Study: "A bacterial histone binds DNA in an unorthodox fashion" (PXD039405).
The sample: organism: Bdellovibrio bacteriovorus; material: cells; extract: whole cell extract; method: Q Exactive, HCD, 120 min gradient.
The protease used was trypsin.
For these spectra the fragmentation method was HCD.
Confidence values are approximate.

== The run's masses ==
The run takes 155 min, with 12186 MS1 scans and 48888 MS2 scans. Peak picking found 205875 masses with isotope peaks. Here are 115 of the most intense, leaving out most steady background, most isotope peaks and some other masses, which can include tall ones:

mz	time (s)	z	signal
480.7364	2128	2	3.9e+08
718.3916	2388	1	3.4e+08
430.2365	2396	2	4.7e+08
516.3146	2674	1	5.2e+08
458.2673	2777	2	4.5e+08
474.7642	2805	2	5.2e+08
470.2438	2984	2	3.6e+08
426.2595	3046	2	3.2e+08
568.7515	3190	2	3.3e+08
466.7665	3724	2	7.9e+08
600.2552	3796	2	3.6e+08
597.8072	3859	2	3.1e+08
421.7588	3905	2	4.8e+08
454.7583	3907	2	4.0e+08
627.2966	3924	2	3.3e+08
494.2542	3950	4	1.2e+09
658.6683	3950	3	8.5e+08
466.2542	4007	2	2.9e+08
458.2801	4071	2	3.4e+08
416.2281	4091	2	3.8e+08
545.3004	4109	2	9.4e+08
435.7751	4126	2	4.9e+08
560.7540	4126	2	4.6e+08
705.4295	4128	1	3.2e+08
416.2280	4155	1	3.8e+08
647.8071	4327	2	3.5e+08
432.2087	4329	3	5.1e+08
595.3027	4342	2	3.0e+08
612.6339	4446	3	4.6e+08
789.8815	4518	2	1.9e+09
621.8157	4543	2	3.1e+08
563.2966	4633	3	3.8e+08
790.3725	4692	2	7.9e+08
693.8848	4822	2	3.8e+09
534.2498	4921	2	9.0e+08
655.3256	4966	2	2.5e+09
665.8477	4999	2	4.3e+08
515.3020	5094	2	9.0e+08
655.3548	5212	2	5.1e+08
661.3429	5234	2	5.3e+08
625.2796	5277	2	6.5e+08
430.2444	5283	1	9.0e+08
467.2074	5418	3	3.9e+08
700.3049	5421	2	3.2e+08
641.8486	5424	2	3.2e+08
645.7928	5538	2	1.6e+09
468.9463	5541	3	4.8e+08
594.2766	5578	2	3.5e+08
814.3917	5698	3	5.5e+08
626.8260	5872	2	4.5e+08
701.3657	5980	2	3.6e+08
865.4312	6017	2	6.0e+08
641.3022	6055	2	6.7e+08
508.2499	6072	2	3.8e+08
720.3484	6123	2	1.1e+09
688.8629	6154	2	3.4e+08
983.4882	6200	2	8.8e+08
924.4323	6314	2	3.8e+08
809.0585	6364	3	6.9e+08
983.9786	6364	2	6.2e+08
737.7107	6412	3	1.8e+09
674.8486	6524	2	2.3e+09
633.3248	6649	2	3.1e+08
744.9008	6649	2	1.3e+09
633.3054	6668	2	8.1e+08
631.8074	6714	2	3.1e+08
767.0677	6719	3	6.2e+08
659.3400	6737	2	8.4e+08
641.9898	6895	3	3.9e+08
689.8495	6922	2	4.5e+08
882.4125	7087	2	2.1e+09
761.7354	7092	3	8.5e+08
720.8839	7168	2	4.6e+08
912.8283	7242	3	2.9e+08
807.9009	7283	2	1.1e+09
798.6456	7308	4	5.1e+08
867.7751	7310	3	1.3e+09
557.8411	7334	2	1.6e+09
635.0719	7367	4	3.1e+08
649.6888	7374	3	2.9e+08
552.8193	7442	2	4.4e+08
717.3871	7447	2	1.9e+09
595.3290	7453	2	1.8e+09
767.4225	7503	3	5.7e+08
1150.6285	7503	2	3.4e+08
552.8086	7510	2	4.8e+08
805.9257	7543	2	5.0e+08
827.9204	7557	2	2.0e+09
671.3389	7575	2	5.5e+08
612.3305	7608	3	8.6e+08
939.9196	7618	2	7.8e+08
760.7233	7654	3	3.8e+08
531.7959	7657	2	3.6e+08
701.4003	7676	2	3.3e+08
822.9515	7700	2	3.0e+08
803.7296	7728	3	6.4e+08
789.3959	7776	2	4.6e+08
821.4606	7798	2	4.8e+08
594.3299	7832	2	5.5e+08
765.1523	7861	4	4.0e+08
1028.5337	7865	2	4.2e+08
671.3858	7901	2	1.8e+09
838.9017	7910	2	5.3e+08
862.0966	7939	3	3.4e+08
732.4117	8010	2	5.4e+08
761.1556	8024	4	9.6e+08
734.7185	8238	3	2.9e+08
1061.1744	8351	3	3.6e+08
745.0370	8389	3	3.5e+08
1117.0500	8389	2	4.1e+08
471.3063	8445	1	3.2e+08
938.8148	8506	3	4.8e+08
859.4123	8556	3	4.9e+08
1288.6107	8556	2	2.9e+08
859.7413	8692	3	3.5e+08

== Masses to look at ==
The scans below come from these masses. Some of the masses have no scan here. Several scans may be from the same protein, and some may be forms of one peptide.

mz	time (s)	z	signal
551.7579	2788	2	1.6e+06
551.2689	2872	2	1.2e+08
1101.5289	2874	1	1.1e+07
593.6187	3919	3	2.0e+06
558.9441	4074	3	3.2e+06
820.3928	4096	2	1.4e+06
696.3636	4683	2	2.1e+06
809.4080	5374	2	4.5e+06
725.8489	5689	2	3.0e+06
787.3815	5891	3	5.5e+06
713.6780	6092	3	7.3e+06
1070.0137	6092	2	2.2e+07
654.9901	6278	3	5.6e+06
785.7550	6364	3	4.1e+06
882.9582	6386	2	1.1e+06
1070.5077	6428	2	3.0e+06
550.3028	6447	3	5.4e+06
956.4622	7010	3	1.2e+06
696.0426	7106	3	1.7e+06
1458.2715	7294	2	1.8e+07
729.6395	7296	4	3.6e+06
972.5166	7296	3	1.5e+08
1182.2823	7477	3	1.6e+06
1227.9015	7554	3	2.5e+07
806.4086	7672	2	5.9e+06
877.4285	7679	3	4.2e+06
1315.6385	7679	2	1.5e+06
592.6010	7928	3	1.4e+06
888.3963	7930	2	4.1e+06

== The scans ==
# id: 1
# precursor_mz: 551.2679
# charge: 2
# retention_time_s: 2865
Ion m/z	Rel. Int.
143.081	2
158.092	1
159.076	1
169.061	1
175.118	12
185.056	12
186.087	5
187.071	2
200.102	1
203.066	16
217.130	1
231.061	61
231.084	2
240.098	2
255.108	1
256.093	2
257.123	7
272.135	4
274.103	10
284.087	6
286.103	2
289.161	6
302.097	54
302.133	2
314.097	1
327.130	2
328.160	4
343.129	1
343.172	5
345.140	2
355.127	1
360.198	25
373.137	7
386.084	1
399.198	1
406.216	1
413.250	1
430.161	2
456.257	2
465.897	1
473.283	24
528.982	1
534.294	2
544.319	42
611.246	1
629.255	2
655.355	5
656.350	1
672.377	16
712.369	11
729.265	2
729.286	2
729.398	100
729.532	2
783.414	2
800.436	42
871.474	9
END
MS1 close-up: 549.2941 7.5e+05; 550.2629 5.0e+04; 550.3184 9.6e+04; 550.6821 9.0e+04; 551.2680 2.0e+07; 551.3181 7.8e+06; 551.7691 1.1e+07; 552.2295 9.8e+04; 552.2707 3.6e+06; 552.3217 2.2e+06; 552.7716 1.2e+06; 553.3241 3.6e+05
Fragment annotation:
175.118 y1
289.161 y2
360.198 y3
473.283 y4
544.319 y5
672.377 y6
729.398 y7
800.436 y8
871.474 y9
231.061 b2
302.097 b3
373.137 b4
430.161 b5
629.255 b7
158.092 y1-NH3
272.135 y2-NH3
343.172 y3-NH3
456.257 y4-NH3
655.355 y6-NH3
712.369 y7-NH3
783.414 y8-NH3
284.087 b3-H2O
355.127 b4-H2O
611.246 b7-H2O
203.066 a2
274.103 a3
345.140 a4
143.081 AA internal
159.076 DA-CO internal
186.087 GQ internal
187.071 DA internal
200.102 QA internal
257.123 AGQ internal
328.160 AAGQ internal
Proposed peptides:
#1 DDAAGQAIANR | high, 99%
Source protein: Flagellin (fliC, P04949, Escherichia coli)

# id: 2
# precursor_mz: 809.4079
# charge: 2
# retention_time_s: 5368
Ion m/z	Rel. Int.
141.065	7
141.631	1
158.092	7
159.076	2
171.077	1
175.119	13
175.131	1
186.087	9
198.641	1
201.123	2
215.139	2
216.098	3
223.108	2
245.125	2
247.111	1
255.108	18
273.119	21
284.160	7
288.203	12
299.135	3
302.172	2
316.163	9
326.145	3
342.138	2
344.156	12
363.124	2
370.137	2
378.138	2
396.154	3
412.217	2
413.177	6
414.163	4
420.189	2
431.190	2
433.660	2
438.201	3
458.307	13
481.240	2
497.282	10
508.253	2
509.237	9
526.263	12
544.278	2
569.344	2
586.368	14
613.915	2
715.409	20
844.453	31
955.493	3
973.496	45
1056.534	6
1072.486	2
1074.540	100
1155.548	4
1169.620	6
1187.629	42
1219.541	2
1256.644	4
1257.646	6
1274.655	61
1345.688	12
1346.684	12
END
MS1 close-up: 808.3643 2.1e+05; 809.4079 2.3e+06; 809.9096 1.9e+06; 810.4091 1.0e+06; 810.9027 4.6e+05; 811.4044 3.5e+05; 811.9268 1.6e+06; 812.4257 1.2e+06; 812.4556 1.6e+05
Fragment annotation:
175.119 y1
288.203 y2
458.307 y4
586.368 y5
715.409 y6
844.453 y7
973.496 y8
1074.540 y9
1187.629 y10
1274.655 y11
1345.688 y12
159.076 b2
273.119 b3
344.156 b4
431.190 b5
544.278 b6
158.092 y1-NH3
569.344 y5-NH3
955.493 y8-H2O
1056.534 y9-H2O
1169.620 y10-H2O
1256.644 y11-H2O
1257.646 y11-NH3
141.065 b2-H2O
255.108 b3-H2O
326.145 b4-H2O
413.177 b5-H2O
414.163 b5-NH3
526.263 b6-H2O
245.125 a3
316.163 a4
186.087 NA internal
201.123 SL internal
215.139 LT internal
216.098 TN internal
284.160 SLT-H2O internal
302.172 SLT internal
1346.684 y12 isotope
Proposed peptides:
#1 GTNASLTEEEQGILR | high, 99%
Source protein: tRNA (guanosine(18)-2'-O)-methyltransferase (spoU, Q6MNP1)

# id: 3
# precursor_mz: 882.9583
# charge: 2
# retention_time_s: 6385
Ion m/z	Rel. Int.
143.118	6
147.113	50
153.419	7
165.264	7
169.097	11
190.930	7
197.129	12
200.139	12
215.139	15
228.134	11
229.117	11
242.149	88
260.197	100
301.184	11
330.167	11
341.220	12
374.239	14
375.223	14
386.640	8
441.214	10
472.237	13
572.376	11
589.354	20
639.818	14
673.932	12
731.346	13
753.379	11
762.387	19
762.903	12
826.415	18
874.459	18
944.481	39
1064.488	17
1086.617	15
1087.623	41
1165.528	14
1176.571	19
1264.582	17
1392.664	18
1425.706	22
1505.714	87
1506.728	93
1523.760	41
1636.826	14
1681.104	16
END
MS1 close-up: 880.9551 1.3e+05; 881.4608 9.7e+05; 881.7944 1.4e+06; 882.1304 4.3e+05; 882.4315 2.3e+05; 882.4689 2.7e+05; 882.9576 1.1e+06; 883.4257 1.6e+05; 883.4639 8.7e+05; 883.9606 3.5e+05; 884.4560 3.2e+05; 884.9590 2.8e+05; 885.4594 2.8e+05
Fragment annotation:
147.113 y1
260.197 y2
375.223 y3
589.354 y5
1523.760 y14
762.387 y14++
826.415 y15++
242.149 b2
341.220 b3
1505.714 b14
639.818 y11-H2O++
1506.728 y14-NH3
753.379 y14-H2O++
197.129 TI-H2O internal
200.139 QV-CO internal
215.139 TI internal
228.134 QV internal
229.117 ID internal
330.167 TID internal
Proposed peptides:
#1 IQVGANDNQTITIDLK, carrying a sodium ion in place of a proton (+21.982 Da) at an undetermined site | low, 40%
Source protein: Flagellin (fliC, P04949, Escherichia coli), if the peptide is right

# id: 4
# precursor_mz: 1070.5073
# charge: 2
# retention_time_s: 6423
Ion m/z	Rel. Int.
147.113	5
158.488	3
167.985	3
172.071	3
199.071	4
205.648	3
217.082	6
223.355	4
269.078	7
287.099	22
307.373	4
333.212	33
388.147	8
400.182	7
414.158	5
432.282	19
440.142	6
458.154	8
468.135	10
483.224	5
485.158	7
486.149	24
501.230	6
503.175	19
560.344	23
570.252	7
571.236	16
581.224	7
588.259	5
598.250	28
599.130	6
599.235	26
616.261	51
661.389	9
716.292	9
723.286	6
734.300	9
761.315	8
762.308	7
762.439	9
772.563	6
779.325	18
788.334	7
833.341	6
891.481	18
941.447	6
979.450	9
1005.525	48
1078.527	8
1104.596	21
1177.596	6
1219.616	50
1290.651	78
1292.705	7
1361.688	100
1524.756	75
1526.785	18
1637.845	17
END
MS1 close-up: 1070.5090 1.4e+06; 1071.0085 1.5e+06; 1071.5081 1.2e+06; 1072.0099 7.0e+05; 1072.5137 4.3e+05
Fragment annotation:
147.113 y1
333.212 y3
432.282 y4
560.344 y6
661.389 y7
762.439 y8
891.481 y9
1005.525 y10
1104.596 y11
1219.616 y12
1290.651 y13
1361.688 y14
1524.756 y15
1637.845 y16
217.082 b2
503.175 b5
616.261 b6
779.325 b7
199.071 b2-H2O
485.158 b5-H2O
486.149 b5-NH3
598.250 b6-H2O
599.235 b6-NH3
761.315 b7-H2O
762.308 b7-NH3
833.341 b8-NH3
172.071 GN internal
287.099 N[+0.9840]GN internal
388.147 TN[+0.9840]GN internal
400.182 N[+0.9840]GNL internal
Proposed peptides:
#1 DTN[+0.9840]GNLYAADVNETTGAVSVK | medium, 70%
#2 DTNGN[+0.9840]LYAADVNETTGAVSVK | very low, 25%
Source protein: Flagellin (fliC, P04949, Escherichia coli)

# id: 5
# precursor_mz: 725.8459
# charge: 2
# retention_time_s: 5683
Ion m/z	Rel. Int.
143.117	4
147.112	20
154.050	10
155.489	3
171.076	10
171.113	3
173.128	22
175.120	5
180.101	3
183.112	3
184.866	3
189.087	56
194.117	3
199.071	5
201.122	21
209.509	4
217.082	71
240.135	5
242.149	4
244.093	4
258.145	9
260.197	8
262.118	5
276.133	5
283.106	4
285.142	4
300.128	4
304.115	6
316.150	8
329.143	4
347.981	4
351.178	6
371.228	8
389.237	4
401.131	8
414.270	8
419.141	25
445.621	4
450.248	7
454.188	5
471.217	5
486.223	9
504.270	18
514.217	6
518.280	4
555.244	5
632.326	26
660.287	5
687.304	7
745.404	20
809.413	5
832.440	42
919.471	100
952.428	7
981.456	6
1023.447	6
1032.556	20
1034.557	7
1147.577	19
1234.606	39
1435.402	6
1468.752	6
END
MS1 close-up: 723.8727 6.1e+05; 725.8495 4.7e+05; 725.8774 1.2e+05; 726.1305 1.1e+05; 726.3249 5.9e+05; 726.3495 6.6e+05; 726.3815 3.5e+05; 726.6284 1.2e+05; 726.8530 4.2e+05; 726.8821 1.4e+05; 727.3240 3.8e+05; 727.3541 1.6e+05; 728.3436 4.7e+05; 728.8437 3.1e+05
Fragment annotation:
147.112 y1
260.197 y2
389.237 y3
504.270 y4
632.326 y5
745.404 y6
832.440 y7
919.471 y8
1032.556 y9
1147.577 y10
1234.606 y11
217.082 b2
304.115 b3
419.141 b4
371.228 y3-H2O
199.071 b2-H2O
401.131 b4-H2O
514.217 b5-H2O
189.087 a2
173.128 LS-CO internal
183.112 LS-H2O internal
201.122 LS internal
242.149 IQ internal
244.093 QD internal
316.150 SDL internal
Proposed peptides:
#1 SESDLSSIQDEIK | high, 99%
Source protein: Flagellin (fliC, P04949, Escherichia coli)

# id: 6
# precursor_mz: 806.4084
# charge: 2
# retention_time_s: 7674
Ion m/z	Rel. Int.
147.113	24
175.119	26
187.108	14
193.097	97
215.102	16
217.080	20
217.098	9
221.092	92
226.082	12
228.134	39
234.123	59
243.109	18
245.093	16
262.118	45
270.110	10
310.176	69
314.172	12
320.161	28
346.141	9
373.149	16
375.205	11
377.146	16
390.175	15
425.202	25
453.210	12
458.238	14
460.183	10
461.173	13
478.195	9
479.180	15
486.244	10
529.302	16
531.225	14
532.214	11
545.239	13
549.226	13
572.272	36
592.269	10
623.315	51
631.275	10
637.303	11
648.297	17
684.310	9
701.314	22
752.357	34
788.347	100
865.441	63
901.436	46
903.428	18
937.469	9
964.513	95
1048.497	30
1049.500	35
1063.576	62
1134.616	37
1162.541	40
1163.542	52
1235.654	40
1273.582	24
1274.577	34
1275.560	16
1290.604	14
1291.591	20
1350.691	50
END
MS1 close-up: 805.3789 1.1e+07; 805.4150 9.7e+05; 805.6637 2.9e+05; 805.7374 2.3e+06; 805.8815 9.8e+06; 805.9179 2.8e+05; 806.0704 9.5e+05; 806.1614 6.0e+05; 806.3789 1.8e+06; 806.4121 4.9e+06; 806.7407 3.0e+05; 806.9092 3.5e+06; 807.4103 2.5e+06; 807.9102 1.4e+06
Fragment annotation:
175.119 y1
453.210 y3
623.315 y5
752.357 y6
865.441 y7
964.513 y8
1063.576 y9
1134.616 y10
1235.654 y11
1350.691 y12
262.118 b2
377.146 b3
478.195 b4
549.226 b5
648.297 b6
245.093 b2-NH3
460.183 b4-H2O
531.225 b5-H2O
631.275 b6-NH3
234.123 a2
Proposed peptides:
#1 NFDTAVVLEGIYDR | high, 99%
Source protein: tRNA (guanosine(18)-2'-O)-methyltransferase (spoU, Q6MNP1)
Probable second peptide in the scan: GYVQNFISEFDYK (2+, m/z 805.38): y1 147.113, b2 221.092, y2 310.176, b3 320.161, y3 425.202, y4 572.272, y5 701.314, y6 788.347, y7 901.436, y8 1048.497, y9 1162.541, y10 1290.604

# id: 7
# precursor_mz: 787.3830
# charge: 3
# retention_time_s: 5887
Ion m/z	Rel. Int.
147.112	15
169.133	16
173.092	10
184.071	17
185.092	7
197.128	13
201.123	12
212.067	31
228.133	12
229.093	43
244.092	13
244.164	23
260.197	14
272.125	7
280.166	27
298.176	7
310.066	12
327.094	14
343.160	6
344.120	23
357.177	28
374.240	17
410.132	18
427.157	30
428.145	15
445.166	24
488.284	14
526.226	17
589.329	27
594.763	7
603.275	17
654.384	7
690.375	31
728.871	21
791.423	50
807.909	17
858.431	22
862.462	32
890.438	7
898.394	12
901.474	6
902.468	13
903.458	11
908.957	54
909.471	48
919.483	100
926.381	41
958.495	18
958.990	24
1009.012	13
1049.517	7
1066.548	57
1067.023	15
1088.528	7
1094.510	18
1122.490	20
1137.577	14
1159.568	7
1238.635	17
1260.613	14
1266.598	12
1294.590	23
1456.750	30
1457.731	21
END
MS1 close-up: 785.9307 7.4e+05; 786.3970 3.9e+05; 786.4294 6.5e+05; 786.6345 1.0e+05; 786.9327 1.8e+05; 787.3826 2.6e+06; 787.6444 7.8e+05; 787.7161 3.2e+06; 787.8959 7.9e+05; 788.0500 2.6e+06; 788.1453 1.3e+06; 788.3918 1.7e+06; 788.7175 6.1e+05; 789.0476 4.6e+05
Fragment annotation: no ion series assigned
Proposed peptides: unassigned

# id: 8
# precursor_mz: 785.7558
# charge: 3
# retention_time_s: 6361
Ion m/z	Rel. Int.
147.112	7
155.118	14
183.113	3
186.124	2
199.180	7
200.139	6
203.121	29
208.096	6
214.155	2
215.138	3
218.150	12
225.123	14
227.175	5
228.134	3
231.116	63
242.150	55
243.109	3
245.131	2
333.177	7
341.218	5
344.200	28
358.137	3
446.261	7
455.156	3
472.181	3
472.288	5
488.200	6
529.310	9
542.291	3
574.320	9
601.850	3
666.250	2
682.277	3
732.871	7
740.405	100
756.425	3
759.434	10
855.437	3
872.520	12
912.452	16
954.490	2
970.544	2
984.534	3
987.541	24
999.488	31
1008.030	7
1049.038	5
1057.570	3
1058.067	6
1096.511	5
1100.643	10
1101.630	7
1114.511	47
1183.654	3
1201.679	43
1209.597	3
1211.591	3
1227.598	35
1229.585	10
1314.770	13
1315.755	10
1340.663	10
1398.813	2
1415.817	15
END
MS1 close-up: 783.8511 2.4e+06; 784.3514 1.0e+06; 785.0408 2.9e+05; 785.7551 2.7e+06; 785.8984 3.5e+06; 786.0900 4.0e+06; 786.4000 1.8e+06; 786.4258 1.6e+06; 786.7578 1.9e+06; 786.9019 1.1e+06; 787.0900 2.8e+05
Fragment annotation:
147.112 y1
218.150 y2
333.177 y3
446.261 y4
574.320 y5
759.434 y6
872.520 y7
987.541 y8
1100.643 y9
1201.679 y10
1314.770 y11
1415.817 y12
1008.030 y18++
1057.570 y19++
242.150 b2
341.218 b3
200.139 y2-H2O
1183.654 y10-H2O
1049.038 y19-NH3++
225.123 b2-NH3
214.155 a2
228.134 VGA internal
243.109 GAN internal
358.137 DNQ internal
472.181 NDNQ internal
542.291 DLK[+57.0215]Q internal
1058.067 y19++ isotope
Proposed peptides:
#1 IQVGANDNQTITIDLK[+57.0215]QIDAK | fairly high, 90%
Source protein: Flagellin (fliC, P04949, Escherichia coli)

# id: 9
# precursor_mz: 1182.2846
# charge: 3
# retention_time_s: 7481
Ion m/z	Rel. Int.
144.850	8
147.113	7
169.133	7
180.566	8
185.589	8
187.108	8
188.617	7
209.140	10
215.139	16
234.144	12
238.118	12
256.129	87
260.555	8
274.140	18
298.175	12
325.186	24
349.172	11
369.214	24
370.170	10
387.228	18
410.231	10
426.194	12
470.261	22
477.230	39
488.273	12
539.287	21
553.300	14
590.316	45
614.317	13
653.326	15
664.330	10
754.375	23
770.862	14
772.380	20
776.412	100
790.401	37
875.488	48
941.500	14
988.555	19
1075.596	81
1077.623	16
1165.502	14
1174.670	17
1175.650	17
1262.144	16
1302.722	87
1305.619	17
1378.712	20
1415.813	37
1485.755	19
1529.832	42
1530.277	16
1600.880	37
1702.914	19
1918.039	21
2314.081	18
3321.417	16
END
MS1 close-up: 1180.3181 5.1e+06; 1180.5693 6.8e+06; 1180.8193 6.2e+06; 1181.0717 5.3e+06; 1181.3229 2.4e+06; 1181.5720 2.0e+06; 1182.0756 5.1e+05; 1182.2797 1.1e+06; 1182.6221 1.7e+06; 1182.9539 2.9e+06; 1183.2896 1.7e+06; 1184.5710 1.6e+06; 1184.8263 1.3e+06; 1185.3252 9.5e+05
Fragment annotation:
147.113 y1
234.144 y2
349.172 y3
477.230 y4
590.316 y5
776.412 y6
875.488 y7
988.555 y8
1075.596 y9
1174.670 y10
1302.722 y12
1415.813 y13
1529.832 y14
1600.880 y15
1485.755 y30++
274.140 b3
387.228 b4
488.273 b5
790.401 b9
256.129 b3-H2O
369.214 b4-H2O
470.261 b5-H2O
614.317 b7-H2O
772.380 b9-H2O
187.108 VS internal
215.139 TI internal
298.175 TPV internal
325.186 PVQ internal
553.300 PVQID internal
Proposed peptides:
#1 ATTITSGGTPVQIDNTAGSATANLGAVSLVK[+58.0055]LQDSK | medium, 75%
Source protein: Flagellin (fliC, P04949, Escherichia coli), if the peptide is right

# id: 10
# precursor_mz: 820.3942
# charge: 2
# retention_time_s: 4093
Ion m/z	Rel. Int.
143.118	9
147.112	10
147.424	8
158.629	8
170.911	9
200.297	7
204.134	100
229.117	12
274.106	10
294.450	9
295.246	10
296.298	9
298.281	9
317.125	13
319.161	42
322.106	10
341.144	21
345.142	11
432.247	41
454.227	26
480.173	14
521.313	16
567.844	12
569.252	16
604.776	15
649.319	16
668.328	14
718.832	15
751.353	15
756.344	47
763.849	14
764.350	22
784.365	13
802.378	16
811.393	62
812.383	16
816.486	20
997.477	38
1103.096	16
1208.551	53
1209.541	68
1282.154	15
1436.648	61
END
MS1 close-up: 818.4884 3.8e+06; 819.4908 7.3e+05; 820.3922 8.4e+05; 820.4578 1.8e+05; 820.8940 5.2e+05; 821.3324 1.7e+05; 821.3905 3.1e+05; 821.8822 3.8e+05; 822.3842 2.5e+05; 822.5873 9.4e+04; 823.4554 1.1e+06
Fragment annotation:
147.112 y1
204.134 y2
319.161 y3
432.247 y4
569.252 y5
668.328 y6
997.477 y9
649.319 y12++
763.849 y15++
1208.551 b12
604.776 b12++
1436.648 b14
718.832 b14++
143.118 a2
811.393 precursor-H2O++
229.117 EV internal
764.350 y15++ isotope
Proposed peptides:
#1 LGGDDGKTEVVDIDGK, carrying a sodium ion in place of a proton (+21.982 Da) at an undetermined site | fairly high, 90%
Source protein: Flagellin (fliC, P04949, Escherichia coli)

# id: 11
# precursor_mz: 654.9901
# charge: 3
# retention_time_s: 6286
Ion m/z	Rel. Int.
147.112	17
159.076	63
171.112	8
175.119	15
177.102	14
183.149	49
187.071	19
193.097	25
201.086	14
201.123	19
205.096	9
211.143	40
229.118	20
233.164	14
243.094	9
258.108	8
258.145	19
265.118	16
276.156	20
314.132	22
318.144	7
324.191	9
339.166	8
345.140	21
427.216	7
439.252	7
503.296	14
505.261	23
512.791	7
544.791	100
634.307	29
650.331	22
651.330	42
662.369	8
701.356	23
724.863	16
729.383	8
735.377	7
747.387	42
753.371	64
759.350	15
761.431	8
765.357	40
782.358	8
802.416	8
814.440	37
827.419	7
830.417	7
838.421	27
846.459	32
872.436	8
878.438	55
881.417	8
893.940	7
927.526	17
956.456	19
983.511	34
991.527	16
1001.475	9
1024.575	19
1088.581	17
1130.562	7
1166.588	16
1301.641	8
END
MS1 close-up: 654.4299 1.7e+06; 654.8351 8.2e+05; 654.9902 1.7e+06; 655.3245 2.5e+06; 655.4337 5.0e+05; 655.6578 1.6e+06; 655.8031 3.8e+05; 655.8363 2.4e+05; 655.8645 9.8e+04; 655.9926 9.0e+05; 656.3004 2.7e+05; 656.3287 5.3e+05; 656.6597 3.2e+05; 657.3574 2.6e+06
Fragment annotation:
147.112 y1
276.156 y2
505.261 y4
634.307 y5
747.387 y6
846.459 y7
983.511 y8
1130.562 y9
1301.641 y11
651.330 y11++
724.863 y12++
753.371 y13++
838.421 y15++
159.076 b2
345.140 b4
258.145 y2-H2O
729.383 y6-H2O
893.940 y16-H2O++
258.108 AEG internal
Proposed peptides:
#1 SAEGLGFGNFHVIETQEK | high, 99%
Source protein: tRNA (guanosine(18)-2'-O)-methyltransferase (spoU, Q6MNP1)
Probable second peptide in the scan: GYPLLDM[+15.9949]SAGLR (2+, m/z 654.83): y1 175.119, b3 318.144, y5 503.296, y6 650.331, y7 765.357, y8 878.438, y9 991.527, y10 1088.581

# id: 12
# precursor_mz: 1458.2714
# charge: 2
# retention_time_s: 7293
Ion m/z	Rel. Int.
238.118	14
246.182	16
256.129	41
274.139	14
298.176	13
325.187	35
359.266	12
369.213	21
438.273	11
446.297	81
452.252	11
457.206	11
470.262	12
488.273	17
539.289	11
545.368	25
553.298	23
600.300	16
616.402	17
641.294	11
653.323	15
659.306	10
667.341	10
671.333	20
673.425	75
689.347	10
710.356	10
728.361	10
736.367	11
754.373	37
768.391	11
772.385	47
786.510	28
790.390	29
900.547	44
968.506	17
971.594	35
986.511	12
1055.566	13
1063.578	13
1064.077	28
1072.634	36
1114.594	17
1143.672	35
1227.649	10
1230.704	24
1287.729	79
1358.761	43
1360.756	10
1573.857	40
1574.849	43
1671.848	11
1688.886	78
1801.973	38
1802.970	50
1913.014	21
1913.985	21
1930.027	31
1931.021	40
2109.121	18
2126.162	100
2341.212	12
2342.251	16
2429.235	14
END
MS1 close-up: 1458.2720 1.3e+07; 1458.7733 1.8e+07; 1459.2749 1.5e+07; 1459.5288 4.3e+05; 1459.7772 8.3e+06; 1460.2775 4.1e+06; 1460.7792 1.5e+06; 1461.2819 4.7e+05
Fragment annotation:
246.182 y2
359.266 y3
446.297 y4
545.368 y5
616.402 y6
673.425 y7
786.510 y8
900.547 y9
971.594 y10
1072.634 y11
1143.672 y12
1230.704 y13
1287.729 y14
1358.761 y15
1573.857 y17
1688.886 y18
1801.973 y19
1930.027 y20
2126.162 y22
1063.578 y22++
2341.212 y25
274.139 b3
488.273 b5
689.347 b8
790.390 b9
986.511 b11
1227.649 b13
1671.848 y18-NH3
1913.014 y20-NH3
2109.121 y22-NH3
256.129 b3-H2O
369.213 b4-H2O
470.262 b5-H2O
671.333 b8-H2O
772.385 b9-H2O
968.506 b11-H2O
298.176 TPV internal
325.187 PVQ internal
438.273 PVQI internal
553.298 PVQID internal
667.341 PVQIDN internal
1064.077 y22++ isotope
1574.849 y17 isotope
1802.970 y19 isotope
1931.021 y20 isotope
Proposed peptides:
#1 ATTITSGGTPVQIDNTAGSATANLGAVSLVK | high, 99%
Source protein: Flagellin (fliC, P04949, Escherichia coli)

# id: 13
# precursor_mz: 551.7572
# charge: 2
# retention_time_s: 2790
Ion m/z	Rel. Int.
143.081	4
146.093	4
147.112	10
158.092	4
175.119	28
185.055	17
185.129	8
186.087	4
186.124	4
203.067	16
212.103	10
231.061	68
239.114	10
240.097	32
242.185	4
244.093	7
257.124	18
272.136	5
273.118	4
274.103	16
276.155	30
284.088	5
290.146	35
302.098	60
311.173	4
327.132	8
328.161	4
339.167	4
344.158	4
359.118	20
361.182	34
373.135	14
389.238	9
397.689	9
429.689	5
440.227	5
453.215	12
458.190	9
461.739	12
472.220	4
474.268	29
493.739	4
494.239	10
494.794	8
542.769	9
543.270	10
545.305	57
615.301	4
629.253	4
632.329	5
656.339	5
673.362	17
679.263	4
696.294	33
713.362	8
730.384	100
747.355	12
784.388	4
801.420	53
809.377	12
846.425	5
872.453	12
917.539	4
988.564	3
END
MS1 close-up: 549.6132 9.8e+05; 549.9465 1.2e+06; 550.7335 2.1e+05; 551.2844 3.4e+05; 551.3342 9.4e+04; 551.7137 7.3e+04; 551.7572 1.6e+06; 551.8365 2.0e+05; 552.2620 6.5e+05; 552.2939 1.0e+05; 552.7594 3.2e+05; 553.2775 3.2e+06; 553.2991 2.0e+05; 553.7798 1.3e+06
Relative to scan 1, this peptide measures about 0.98 Da heavier. Shared peaks include scan 1's b2, b3, b4, b7 and y1. Moved by the same mass: that scan's y2 to 290.146, y3 to 361.182, y4 to 474.268, y5 to 545.305, y6 to 673.362.
Fragment annotation:
175.119 y1
290.146 y2
361.182 y3
474.268 y4
545.305 y5
673.362 y6
730.384 y7
801.420 y8
872.453 y9
231.061 b2
302.098 b3
373.135 b4
629.253 b7
158.092 y1-NH3
272.136 y2-H2O
273.118 y2-NH3
344.158 y3-NH3
656.339 y6-NH3
713.362 y7-NH3
784.388 y8-NH3
284.088 b3-H2O
203.067 a2
274.103 a3
143.081 AA internal
185.129 AI internal
186.087 GQ internal
257.124 AGQ internal
328.161 AAGQ internal
Proposed peptides:
#1 DDAAGQAIAN[+0.9840]R | high, 99%
Source protein: Flagellin (fliC, P04949, Escherichia coli)

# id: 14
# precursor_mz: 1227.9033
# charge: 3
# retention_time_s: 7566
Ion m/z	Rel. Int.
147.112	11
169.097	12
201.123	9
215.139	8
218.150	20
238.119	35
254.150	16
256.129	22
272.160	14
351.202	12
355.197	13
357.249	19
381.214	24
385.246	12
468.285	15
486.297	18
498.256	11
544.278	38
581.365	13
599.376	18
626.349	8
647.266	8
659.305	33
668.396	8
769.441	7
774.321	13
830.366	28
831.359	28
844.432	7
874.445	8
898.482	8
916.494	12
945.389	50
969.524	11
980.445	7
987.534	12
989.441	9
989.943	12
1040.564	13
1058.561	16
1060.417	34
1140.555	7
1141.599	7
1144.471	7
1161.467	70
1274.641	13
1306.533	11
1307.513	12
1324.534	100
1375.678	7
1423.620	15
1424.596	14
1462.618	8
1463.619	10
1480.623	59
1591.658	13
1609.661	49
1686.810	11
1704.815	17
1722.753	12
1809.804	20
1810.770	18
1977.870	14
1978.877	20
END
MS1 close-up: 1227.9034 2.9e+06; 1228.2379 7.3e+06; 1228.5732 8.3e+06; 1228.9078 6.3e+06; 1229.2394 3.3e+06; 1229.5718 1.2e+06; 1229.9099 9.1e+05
Fragment annotation:
147.112 y1
218.150 y2
381.214 y3
544.278 y4
659.305 y5
830.366 y7
945.389 y8
1060.417 y9
1161.467 y10
1324.534 y11
1423.620 y12
1480.623 y13
1609.661 y14
1722.753 y15
1809.804 y16
1977.870 y18
989.441 y18++
215.139 b2
272.160 b3
385.246 b4
486.297 b5
599.376 b6
916.494 b9
987.534 b10
1058.561 b11
1274.641 b13
1375.678 b14
1704.815 b18
201.123 y2-NH3
1306.533 y11-H2O
1307.513 y11-NH3
1462.618 y13-H2O
1591.658 y14-H2O
980.445 y18-H2O++
254.150 b3-H2O
468.285 b5-H2O
581.365 b6-H2O
668.396 b7-H2O
769.441 b8-H2O
898.482 b9-H2O
969.524 b10-H2O
1040.564 b11-H2O
1141.599 b12-H2O
1686.810 b18-H2O
357.249 a4
169.097 PA internal
238.119 PAS-H2O internal
256.129 PAS internal
498.256 PASIE internal
989.943 y18++ isotope
1463.619 y13-H2O isotope
1978.877 y18 isotope
Proposed peptides:
#1 LTGITLSTEAATDTGGTNPASIEGVYTDN[+0.9840]GNDYYAK | medium, 75%
#2 LTGITLSTEAATDTGGTNPASIEGVYTDNGN[+0.9840]DYYAK | very low, 20%
Source protein: Flagellin (fliC, P04949, Escherichia coli)

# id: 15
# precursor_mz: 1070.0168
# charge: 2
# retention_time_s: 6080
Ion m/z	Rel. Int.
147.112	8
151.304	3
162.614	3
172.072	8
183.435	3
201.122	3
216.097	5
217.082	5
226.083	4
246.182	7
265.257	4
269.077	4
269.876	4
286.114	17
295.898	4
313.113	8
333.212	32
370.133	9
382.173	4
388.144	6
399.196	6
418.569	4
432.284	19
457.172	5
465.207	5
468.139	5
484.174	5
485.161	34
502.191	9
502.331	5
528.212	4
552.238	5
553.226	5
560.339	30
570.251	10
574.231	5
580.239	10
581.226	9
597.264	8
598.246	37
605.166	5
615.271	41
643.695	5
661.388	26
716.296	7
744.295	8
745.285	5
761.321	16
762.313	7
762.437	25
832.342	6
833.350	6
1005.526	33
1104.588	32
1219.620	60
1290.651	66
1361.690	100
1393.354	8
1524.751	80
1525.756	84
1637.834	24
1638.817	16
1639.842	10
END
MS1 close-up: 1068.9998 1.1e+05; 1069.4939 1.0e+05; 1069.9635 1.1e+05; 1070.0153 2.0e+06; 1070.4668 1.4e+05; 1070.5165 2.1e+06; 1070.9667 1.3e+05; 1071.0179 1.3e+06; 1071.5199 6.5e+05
Fragment annotation:
147.112 y1
246.182 y2
333.212 y3
432.284 y4
560.339 y6
661.388 y7
762.437 y8
1005.526 y10
1104.588 y11
1219.620 y12
1290.651 y13
1361.690 y14
1524.751 y15
1637.834 y16
217.082 b2
388.144 b4
502.191 b5
615.271 b6
313.113 b3-H2O
370.133 b4-H2O
484.174 b5-H2O
485.161 b5-NH3
597.264 b6-H2O
598.246 b6-NH3
761.321 b7-NH3
832.342 b8-NH3
172.072 NG internal
216.097 TN internal
286.114 NGN internal
399.196 NGNL internal
1525.756 y15 isotope
Proposed peptides:
#1 DTNGNLYAADVNETTGAVSVK | high, 99%
Source protein: Flagellin (fliC, P04949, Escherichia coli)

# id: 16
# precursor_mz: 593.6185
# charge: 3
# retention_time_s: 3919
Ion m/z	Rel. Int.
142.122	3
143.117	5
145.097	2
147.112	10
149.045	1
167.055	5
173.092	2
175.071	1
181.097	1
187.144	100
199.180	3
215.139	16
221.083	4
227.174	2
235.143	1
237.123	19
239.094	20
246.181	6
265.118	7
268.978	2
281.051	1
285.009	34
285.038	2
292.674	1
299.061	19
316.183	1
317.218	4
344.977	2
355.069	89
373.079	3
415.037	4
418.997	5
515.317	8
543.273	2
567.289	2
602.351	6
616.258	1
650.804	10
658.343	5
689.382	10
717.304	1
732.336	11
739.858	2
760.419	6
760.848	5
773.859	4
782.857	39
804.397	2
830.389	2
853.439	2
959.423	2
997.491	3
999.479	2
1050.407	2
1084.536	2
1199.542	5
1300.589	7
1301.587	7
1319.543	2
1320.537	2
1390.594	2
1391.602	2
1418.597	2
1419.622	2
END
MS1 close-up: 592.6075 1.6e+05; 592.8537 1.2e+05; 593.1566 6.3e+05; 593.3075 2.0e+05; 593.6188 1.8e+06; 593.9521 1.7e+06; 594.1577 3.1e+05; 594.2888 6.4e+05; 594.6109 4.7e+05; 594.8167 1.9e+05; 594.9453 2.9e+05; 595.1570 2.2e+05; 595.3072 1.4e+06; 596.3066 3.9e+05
Fragment annotation: no ion series assigned
Proposed peptides: unknown

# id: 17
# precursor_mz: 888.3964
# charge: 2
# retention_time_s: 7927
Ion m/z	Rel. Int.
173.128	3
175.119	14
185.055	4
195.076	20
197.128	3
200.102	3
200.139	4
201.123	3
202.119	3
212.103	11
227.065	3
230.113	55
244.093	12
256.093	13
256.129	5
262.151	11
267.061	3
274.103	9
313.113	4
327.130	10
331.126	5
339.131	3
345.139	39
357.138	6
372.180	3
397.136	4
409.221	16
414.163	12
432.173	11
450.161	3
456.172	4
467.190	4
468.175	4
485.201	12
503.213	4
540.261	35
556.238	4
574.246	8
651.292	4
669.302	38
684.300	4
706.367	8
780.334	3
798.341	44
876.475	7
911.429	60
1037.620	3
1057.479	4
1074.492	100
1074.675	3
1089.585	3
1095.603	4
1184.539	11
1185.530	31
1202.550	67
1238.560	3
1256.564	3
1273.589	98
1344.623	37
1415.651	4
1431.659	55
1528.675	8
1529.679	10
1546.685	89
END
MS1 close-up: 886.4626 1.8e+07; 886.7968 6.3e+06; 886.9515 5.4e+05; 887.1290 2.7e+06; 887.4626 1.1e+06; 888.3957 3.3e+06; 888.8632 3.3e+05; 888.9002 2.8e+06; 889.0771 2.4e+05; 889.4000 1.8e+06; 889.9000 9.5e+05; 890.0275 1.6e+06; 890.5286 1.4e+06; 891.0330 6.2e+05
Fragment annotation:
175.119 y1
262.151 y2
409.221 y3
540.261 y4
669.302 y5
798.341 y6
911.429 y7
1074.492 y8
1202.550 y9
1273.589 y10
1344.623 y11
1431.659 y12
1546.685 y13
230.113 b2
345.139 b3
432.173 b4
503.213 b5
574.246 b6
651.292 y5-H2O
780.334 y6-H2O
1184.539 y9-H2O
1185.530 y9-NH3
1256.564 y10-NH3
1528.675 y13-H2O
212.103 b2-H2O
327.130 b3-H2O
414.163 b4-H2O
485.201 b5-H2O
556.238 b6-H2O
684.300 b7-H2O
202.119 a2
200.102 AQ internal
244.093 QD internal
256.093 DSA-H2O internal
274.103 DSA internal
313.113 QDS-H2O internal
331.126 QDS internal
1529.679 y13-H2O isotope
Proposed peptides:
#1 TQDSAAQYLEEMFSR | high, 99%
Source protein: tRNA (guanosine(18)-2'-O)-methyltransferase (spoU, Q6MNP1)

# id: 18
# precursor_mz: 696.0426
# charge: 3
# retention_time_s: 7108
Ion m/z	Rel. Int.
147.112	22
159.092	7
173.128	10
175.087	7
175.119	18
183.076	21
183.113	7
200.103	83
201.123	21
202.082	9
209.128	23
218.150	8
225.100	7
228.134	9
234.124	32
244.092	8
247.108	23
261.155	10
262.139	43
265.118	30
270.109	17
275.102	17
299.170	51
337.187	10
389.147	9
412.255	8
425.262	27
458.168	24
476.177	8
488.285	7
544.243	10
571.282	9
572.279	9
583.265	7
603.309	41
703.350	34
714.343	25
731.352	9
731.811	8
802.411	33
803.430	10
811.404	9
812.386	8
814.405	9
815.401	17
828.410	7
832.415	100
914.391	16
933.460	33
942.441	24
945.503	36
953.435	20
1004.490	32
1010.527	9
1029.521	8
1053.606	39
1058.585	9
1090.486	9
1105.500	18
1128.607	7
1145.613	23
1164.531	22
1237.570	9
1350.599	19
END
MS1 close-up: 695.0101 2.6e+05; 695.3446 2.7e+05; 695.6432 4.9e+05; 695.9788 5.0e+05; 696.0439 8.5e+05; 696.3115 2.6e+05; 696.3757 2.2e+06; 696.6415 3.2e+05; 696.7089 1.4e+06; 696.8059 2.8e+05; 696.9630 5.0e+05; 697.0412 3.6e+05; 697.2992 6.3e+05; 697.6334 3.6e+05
Fragment annotation:
147.112 y1
261.155 y2
488.285 y4
603.309 y5
832.415 y7
945.503 y8
1058.585 y9
1145.613 y10
200.103 b2
299.170 b3
412.255 b4
714.343 y6-NH3
814.405 y7-H2O
183.076 b2-NH3
1010.527 b10-H2O
Proposed peptides:
#1 AQVINTNSLSLITQN[+0.9840]NINK | medium, 75%
#2 AQVINTNSLSLITQNNIN[+0.9840]K | very low, 15%
#3 AQVINTNSLSLITQNN[+0.9840]INK | very low, 5%
Source protein: Flagellin (fliC, P04949, Escherichia coli)

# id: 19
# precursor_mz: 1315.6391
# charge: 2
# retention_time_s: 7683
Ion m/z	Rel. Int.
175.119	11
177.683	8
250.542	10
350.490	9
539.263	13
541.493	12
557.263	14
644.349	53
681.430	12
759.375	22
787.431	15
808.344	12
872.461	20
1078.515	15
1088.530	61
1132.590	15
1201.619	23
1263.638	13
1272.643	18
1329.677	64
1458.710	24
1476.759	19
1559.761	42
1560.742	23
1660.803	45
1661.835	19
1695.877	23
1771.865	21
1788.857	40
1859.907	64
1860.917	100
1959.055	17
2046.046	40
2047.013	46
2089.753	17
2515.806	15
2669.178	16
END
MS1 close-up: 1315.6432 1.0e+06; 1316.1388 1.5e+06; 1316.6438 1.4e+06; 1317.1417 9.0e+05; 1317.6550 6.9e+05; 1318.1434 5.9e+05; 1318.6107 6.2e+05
Fragment annotation:
175.119 y1
644.349 y5
759.375 y6
872.461 y7
1088.530 y9
1201.619 y10
1272.643 y11
1329.677 y12
1458.710 y13
1559.761 y14
1660.803 y15
1788.857 y16
1859.907 y17
1771.865 y16-NH3
1860.917 y17 isotope
Proposed peptides:
#1 NANDGISVAQTTEGALSEIN[+0.9840]NNLQR | fairly high, 95%
Source protein: Flagellin (fliC, P04949, Escherichia coli)

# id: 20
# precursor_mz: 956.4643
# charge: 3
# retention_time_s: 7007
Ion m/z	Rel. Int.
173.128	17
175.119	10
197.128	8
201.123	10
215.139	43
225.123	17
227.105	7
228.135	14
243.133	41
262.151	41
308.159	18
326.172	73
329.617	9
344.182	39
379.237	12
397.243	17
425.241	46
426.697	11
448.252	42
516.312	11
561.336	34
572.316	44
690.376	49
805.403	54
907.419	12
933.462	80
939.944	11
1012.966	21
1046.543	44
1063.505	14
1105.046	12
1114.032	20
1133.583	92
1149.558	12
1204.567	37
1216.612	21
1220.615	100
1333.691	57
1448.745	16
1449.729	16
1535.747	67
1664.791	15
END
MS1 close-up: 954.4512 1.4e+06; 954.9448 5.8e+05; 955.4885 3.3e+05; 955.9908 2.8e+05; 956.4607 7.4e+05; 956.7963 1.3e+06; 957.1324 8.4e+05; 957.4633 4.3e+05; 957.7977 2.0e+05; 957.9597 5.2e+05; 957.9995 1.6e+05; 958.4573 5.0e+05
Fragment annotation:
175.119 y1
262.151 y2
448.252 y3
561.336 y4
690.376 y5
805.403 y6
933.462 y7
1046.543 y8
1133.583 y9
1220.615 y10
1333.691 y11
1535.747 y13
1664.791 y14
243.133 b2
344.182 b3
1204.567 y22-NH3++
225.123 b2-H2O
326.172 b3-H2O
425.241 b4-H2O
215.139 a2
173.128 TV-CO internal
201.123 TV internal
228.135 VQ internal
Proposed peptides:
#1 ELTVQATTGTNSESDLSSIQDEIK[+58.0055]SR | medium, 75%
Source protein: Flagellin (fliC, P04949, Escherichia coli), if the peptide is right

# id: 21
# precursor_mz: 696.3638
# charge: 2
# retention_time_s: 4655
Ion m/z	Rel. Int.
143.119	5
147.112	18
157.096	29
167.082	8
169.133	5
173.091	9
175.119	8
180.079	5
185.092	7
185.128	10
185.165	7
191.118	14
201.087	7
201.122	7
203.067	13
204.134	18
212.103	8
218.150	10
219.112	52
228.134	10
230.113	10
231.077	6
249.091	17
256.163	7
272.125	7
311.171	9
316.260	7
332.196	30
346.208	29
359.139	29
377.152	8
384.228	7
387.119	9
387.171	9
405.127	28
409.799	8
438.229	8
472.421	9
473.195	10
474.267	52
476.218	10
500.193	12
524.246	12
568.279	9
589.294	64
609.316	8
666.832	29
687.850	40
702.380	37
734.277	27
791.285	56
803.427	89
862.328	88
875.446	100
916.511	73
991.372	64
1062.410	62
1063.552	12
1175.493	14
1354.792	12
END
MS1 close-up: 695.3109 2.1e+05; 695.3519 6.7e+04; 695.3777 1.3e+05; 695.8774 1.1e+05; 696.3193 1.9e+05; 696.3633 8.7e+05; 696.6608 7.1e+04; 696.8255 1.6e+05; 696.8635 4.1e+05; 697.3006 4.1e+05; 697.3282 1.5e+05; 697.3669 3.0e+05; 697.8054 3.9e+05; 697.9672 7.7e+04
Fragment annotation: no ion series assigned
Proposed peptides: no reliable match

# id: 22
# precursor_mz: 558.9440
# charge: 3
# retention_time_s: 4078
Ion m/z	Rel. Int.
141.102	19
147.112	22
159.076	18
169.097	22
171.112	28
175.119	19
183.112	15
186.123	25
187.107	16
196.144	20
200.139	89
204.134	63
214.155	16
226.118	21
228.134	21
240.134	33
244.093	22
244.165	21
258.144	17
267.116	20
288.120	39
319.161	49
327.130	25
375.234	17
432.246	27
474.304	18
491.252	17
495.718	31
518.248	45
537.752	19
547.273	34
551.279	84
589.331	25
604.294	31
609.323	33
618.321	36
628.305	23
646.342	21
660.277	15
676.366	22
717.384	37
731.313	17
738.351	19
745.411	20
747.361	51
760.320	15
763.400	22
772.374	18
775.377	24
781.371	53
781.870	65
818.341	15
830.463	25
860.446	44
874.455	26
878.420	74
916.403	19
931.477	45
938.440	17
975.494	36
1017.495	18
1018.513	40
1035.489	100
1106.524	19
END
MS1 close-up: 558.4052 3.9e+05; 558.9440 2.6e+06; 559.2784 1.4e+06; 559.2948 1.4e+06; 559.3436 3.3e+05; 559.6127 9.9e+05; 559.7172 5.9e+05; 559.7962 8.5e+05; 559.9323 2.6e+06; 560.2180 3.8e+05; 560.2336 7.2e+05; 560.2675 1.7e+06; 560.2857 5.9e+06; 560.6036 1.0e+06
Relative to scan 10, this peptide measures about 35.04 Da heavier. Shared peaks include that scan's y1, y2, y3 and y4. Moved by the same mass, divided by the ion's charge: scan 10's y15++ to 781.371.
Fragment annotation:
147.112 y1
204.134 y2
319.161 y3
432.246 y4
547.273 y5
646.342 y6
745.411 y7
874.455 y8
975.494 y9
609.323 y11++
781.371 y15++
171.112 b2
228.134 b3
186.123 y2-H2O
187.107 y2-NH3
772.374 y15-H2O++
200.139 a3
781.870 y15++ isotope
Proposed peptides:
#1 LGGDDGK[+57.0215]TEVVDIDGK | medium, 70%
Source protein: Flagellin (fliC, P04949, Escherichia coli), if the peptide is right

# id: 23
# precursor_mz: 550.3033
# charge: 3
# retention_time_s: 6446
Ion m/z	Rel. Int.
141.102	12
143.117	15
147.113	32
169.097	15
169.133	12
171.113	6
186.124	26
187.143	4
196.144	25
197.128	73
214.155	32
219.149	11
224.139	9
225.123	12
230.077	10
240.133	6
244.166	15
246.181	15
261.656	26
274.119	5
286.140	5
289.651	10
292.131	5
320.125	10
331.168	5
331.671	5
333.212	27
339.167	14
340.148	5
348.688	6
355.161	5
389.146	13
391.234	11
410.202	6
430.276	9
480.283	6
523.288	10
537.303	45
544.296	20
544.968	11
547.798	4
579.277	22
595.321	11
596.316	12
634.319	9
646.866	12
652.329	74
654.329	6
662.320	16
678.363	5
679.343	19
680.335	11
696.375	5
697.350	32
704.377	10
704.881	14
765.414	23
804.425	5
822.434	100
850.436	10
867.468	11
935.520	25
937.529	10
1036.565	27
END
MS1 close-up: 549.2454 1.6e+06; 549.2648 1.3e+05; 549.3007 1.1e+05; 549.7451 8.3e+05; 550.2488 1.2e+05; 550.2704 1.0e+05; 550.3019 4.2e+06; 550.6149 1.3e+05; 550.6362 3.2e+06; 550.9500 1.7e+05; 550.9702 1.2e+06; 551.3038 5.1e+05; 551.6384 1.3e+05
Fragment annotation:
147.113 y1
246.181 y2
333.212 y3
480.283 y4
537.303 y5
652.329 y6
765.414 y7
822.434 y8
935.520 y9
1036.565 y10
646.866 y12++
704.377 y13++
634.319 y6-H2O
804.425 y8-H2O
224.139 b2-H2O
225.123 b2-NH3
339.167 b3-H2O
340.148 b3-NH3
410.202 b4-H2O
595.321 b5-H2O
697.350 b6-NH3
348.688 b6-H2O++
547.798 b10-H2O++
214.155 a2
544.296 precursor-H2O+++
143.117 LG-CO internal
171.113 LG internal
274.119 GFS-H2O internal
286.140 GLD internal
292.131 GFS internal
320.125 DGF internal
704.881 y13++ isotope
Proposed peptides:
#1 QIDAK[+57.0215]TLGLDGFSVK | medium, 75%
Source protein: Flagellin (fliC, P04949, Escherichia coli), if the peptide is right

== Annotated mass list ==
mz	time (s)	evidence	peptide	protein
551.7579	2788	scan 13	DDAAGQAIAN[+0.9840]R	fliC
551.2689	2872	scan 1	DDAAGQAIANR	fliC
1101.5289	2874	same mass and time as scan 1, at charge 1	DDAAGQAIANR	fliC
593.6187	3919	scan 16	not assigned	-
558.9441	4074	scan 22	LGGDDGK[+57.0215]TEVVDIDGK (uncertain)	fliC, if the peptide is right
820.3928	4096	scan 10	LGGDDGKTEVVDIDGK plus a sodium ion in place of a proton (+21.982 Da), site not determined	fliC
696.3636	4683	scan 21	not assigned	-
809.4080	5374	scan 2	GTNASLTEEEQGILR	spoU
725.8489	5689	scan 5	SESDLSSIQDEIK	fliC
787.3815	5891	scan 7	not assigned	-
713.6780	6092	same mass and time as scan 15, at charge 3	DTNGNLYAADVNETTGAVSVK	fliC
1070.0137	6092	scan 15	DTNGNLYAADVNETTGAVSVK	fliC
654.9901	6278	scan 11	SAEGLGFGNFHVIETQEK	spoU
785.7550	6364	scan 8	IQVGANDNQTITIDLK[+57.0215]QIDAK	fliC
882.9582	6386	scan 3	IQVGANDNQTITIDLK + a sodium ion in place of a proton (+21.982 Da) (site open) (only a guess)	fliC, if the peptide is right
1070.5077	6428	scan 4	DTN[+0.9840]GNLYAADVNETTGAVSVK (site uncertain)	fliC
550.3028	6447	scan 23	QIDAK[+57.0215]TLGLDGFSVK (uncertain)	fliC, if the peptide is right
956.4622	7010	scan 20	ELTVQATTGTNSESDLSSIQDEIK[+58.0055]SR (uncertain)	fliC, if the peptide is right
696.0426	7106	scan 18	AQVINTNSLSLITQN[+0.9840]NINK (site uncertain)	fliC
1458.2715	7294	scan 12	ATTITSGGTPVQIDNTAGSATANLGAVSLVK	fliC
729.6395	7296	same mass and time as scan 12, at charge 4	ATTITSGGTPVQIDNTAGSATANLGAVSLVK	fliC
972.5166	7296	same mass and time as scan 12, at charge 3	ATTITSGGTPVQIDNTAGSATANLGAVSLVK	fliC
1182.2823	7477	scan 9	ATTITSGGTPVQIDNTAGSATANLGAVSLVK[+58.0055]LQDSK (uncertain)	fliC, if the peptide is right
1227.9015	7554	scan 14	LTGITLSTEAATDTGGTNPASIEGVYTDN[+0.9840]GNDYYAK (site uncertain)	fliC
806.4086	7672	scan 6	NFDTAVVLEGIYDR	spoU
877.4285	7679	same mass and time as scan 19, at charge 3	NANDGISVAQTTEGALSEIN[+0.9840]NNLQR	fliC
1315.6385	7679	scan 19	NANDGISVAQTTEGALSEIN[+0.9840]NNLQR	fliC
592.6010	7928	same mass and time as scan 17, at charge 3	TQDSAAQYLEEMFSR	spoU
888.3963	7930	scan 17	TQDSAAQYLEEMFSR	spoU

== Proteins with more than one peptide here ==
- Scans 1, 4, 5, 8, 10, 12, 13, 14, 15, 18 and 19: 9 peptides of Flagellin (fliC, P04949, Escherichia coli). These scans cover residues 2-20, 43-53, 67-91, 105-117, 146-166, 200-235, 276-306, 322-342 and 361-376 of its 498 residues. Scans 3, 9, 20, 22 and 23 may belong here too.
- Scans 2, 6, 11 and 17: 4 peptides of tRNA (guanosine(18)-2'-O)-methyltransferase (spoU, Q6MNP1). These scans cover residues 45-58, 67-84, 198-212 and 219-233 of its 238 residues.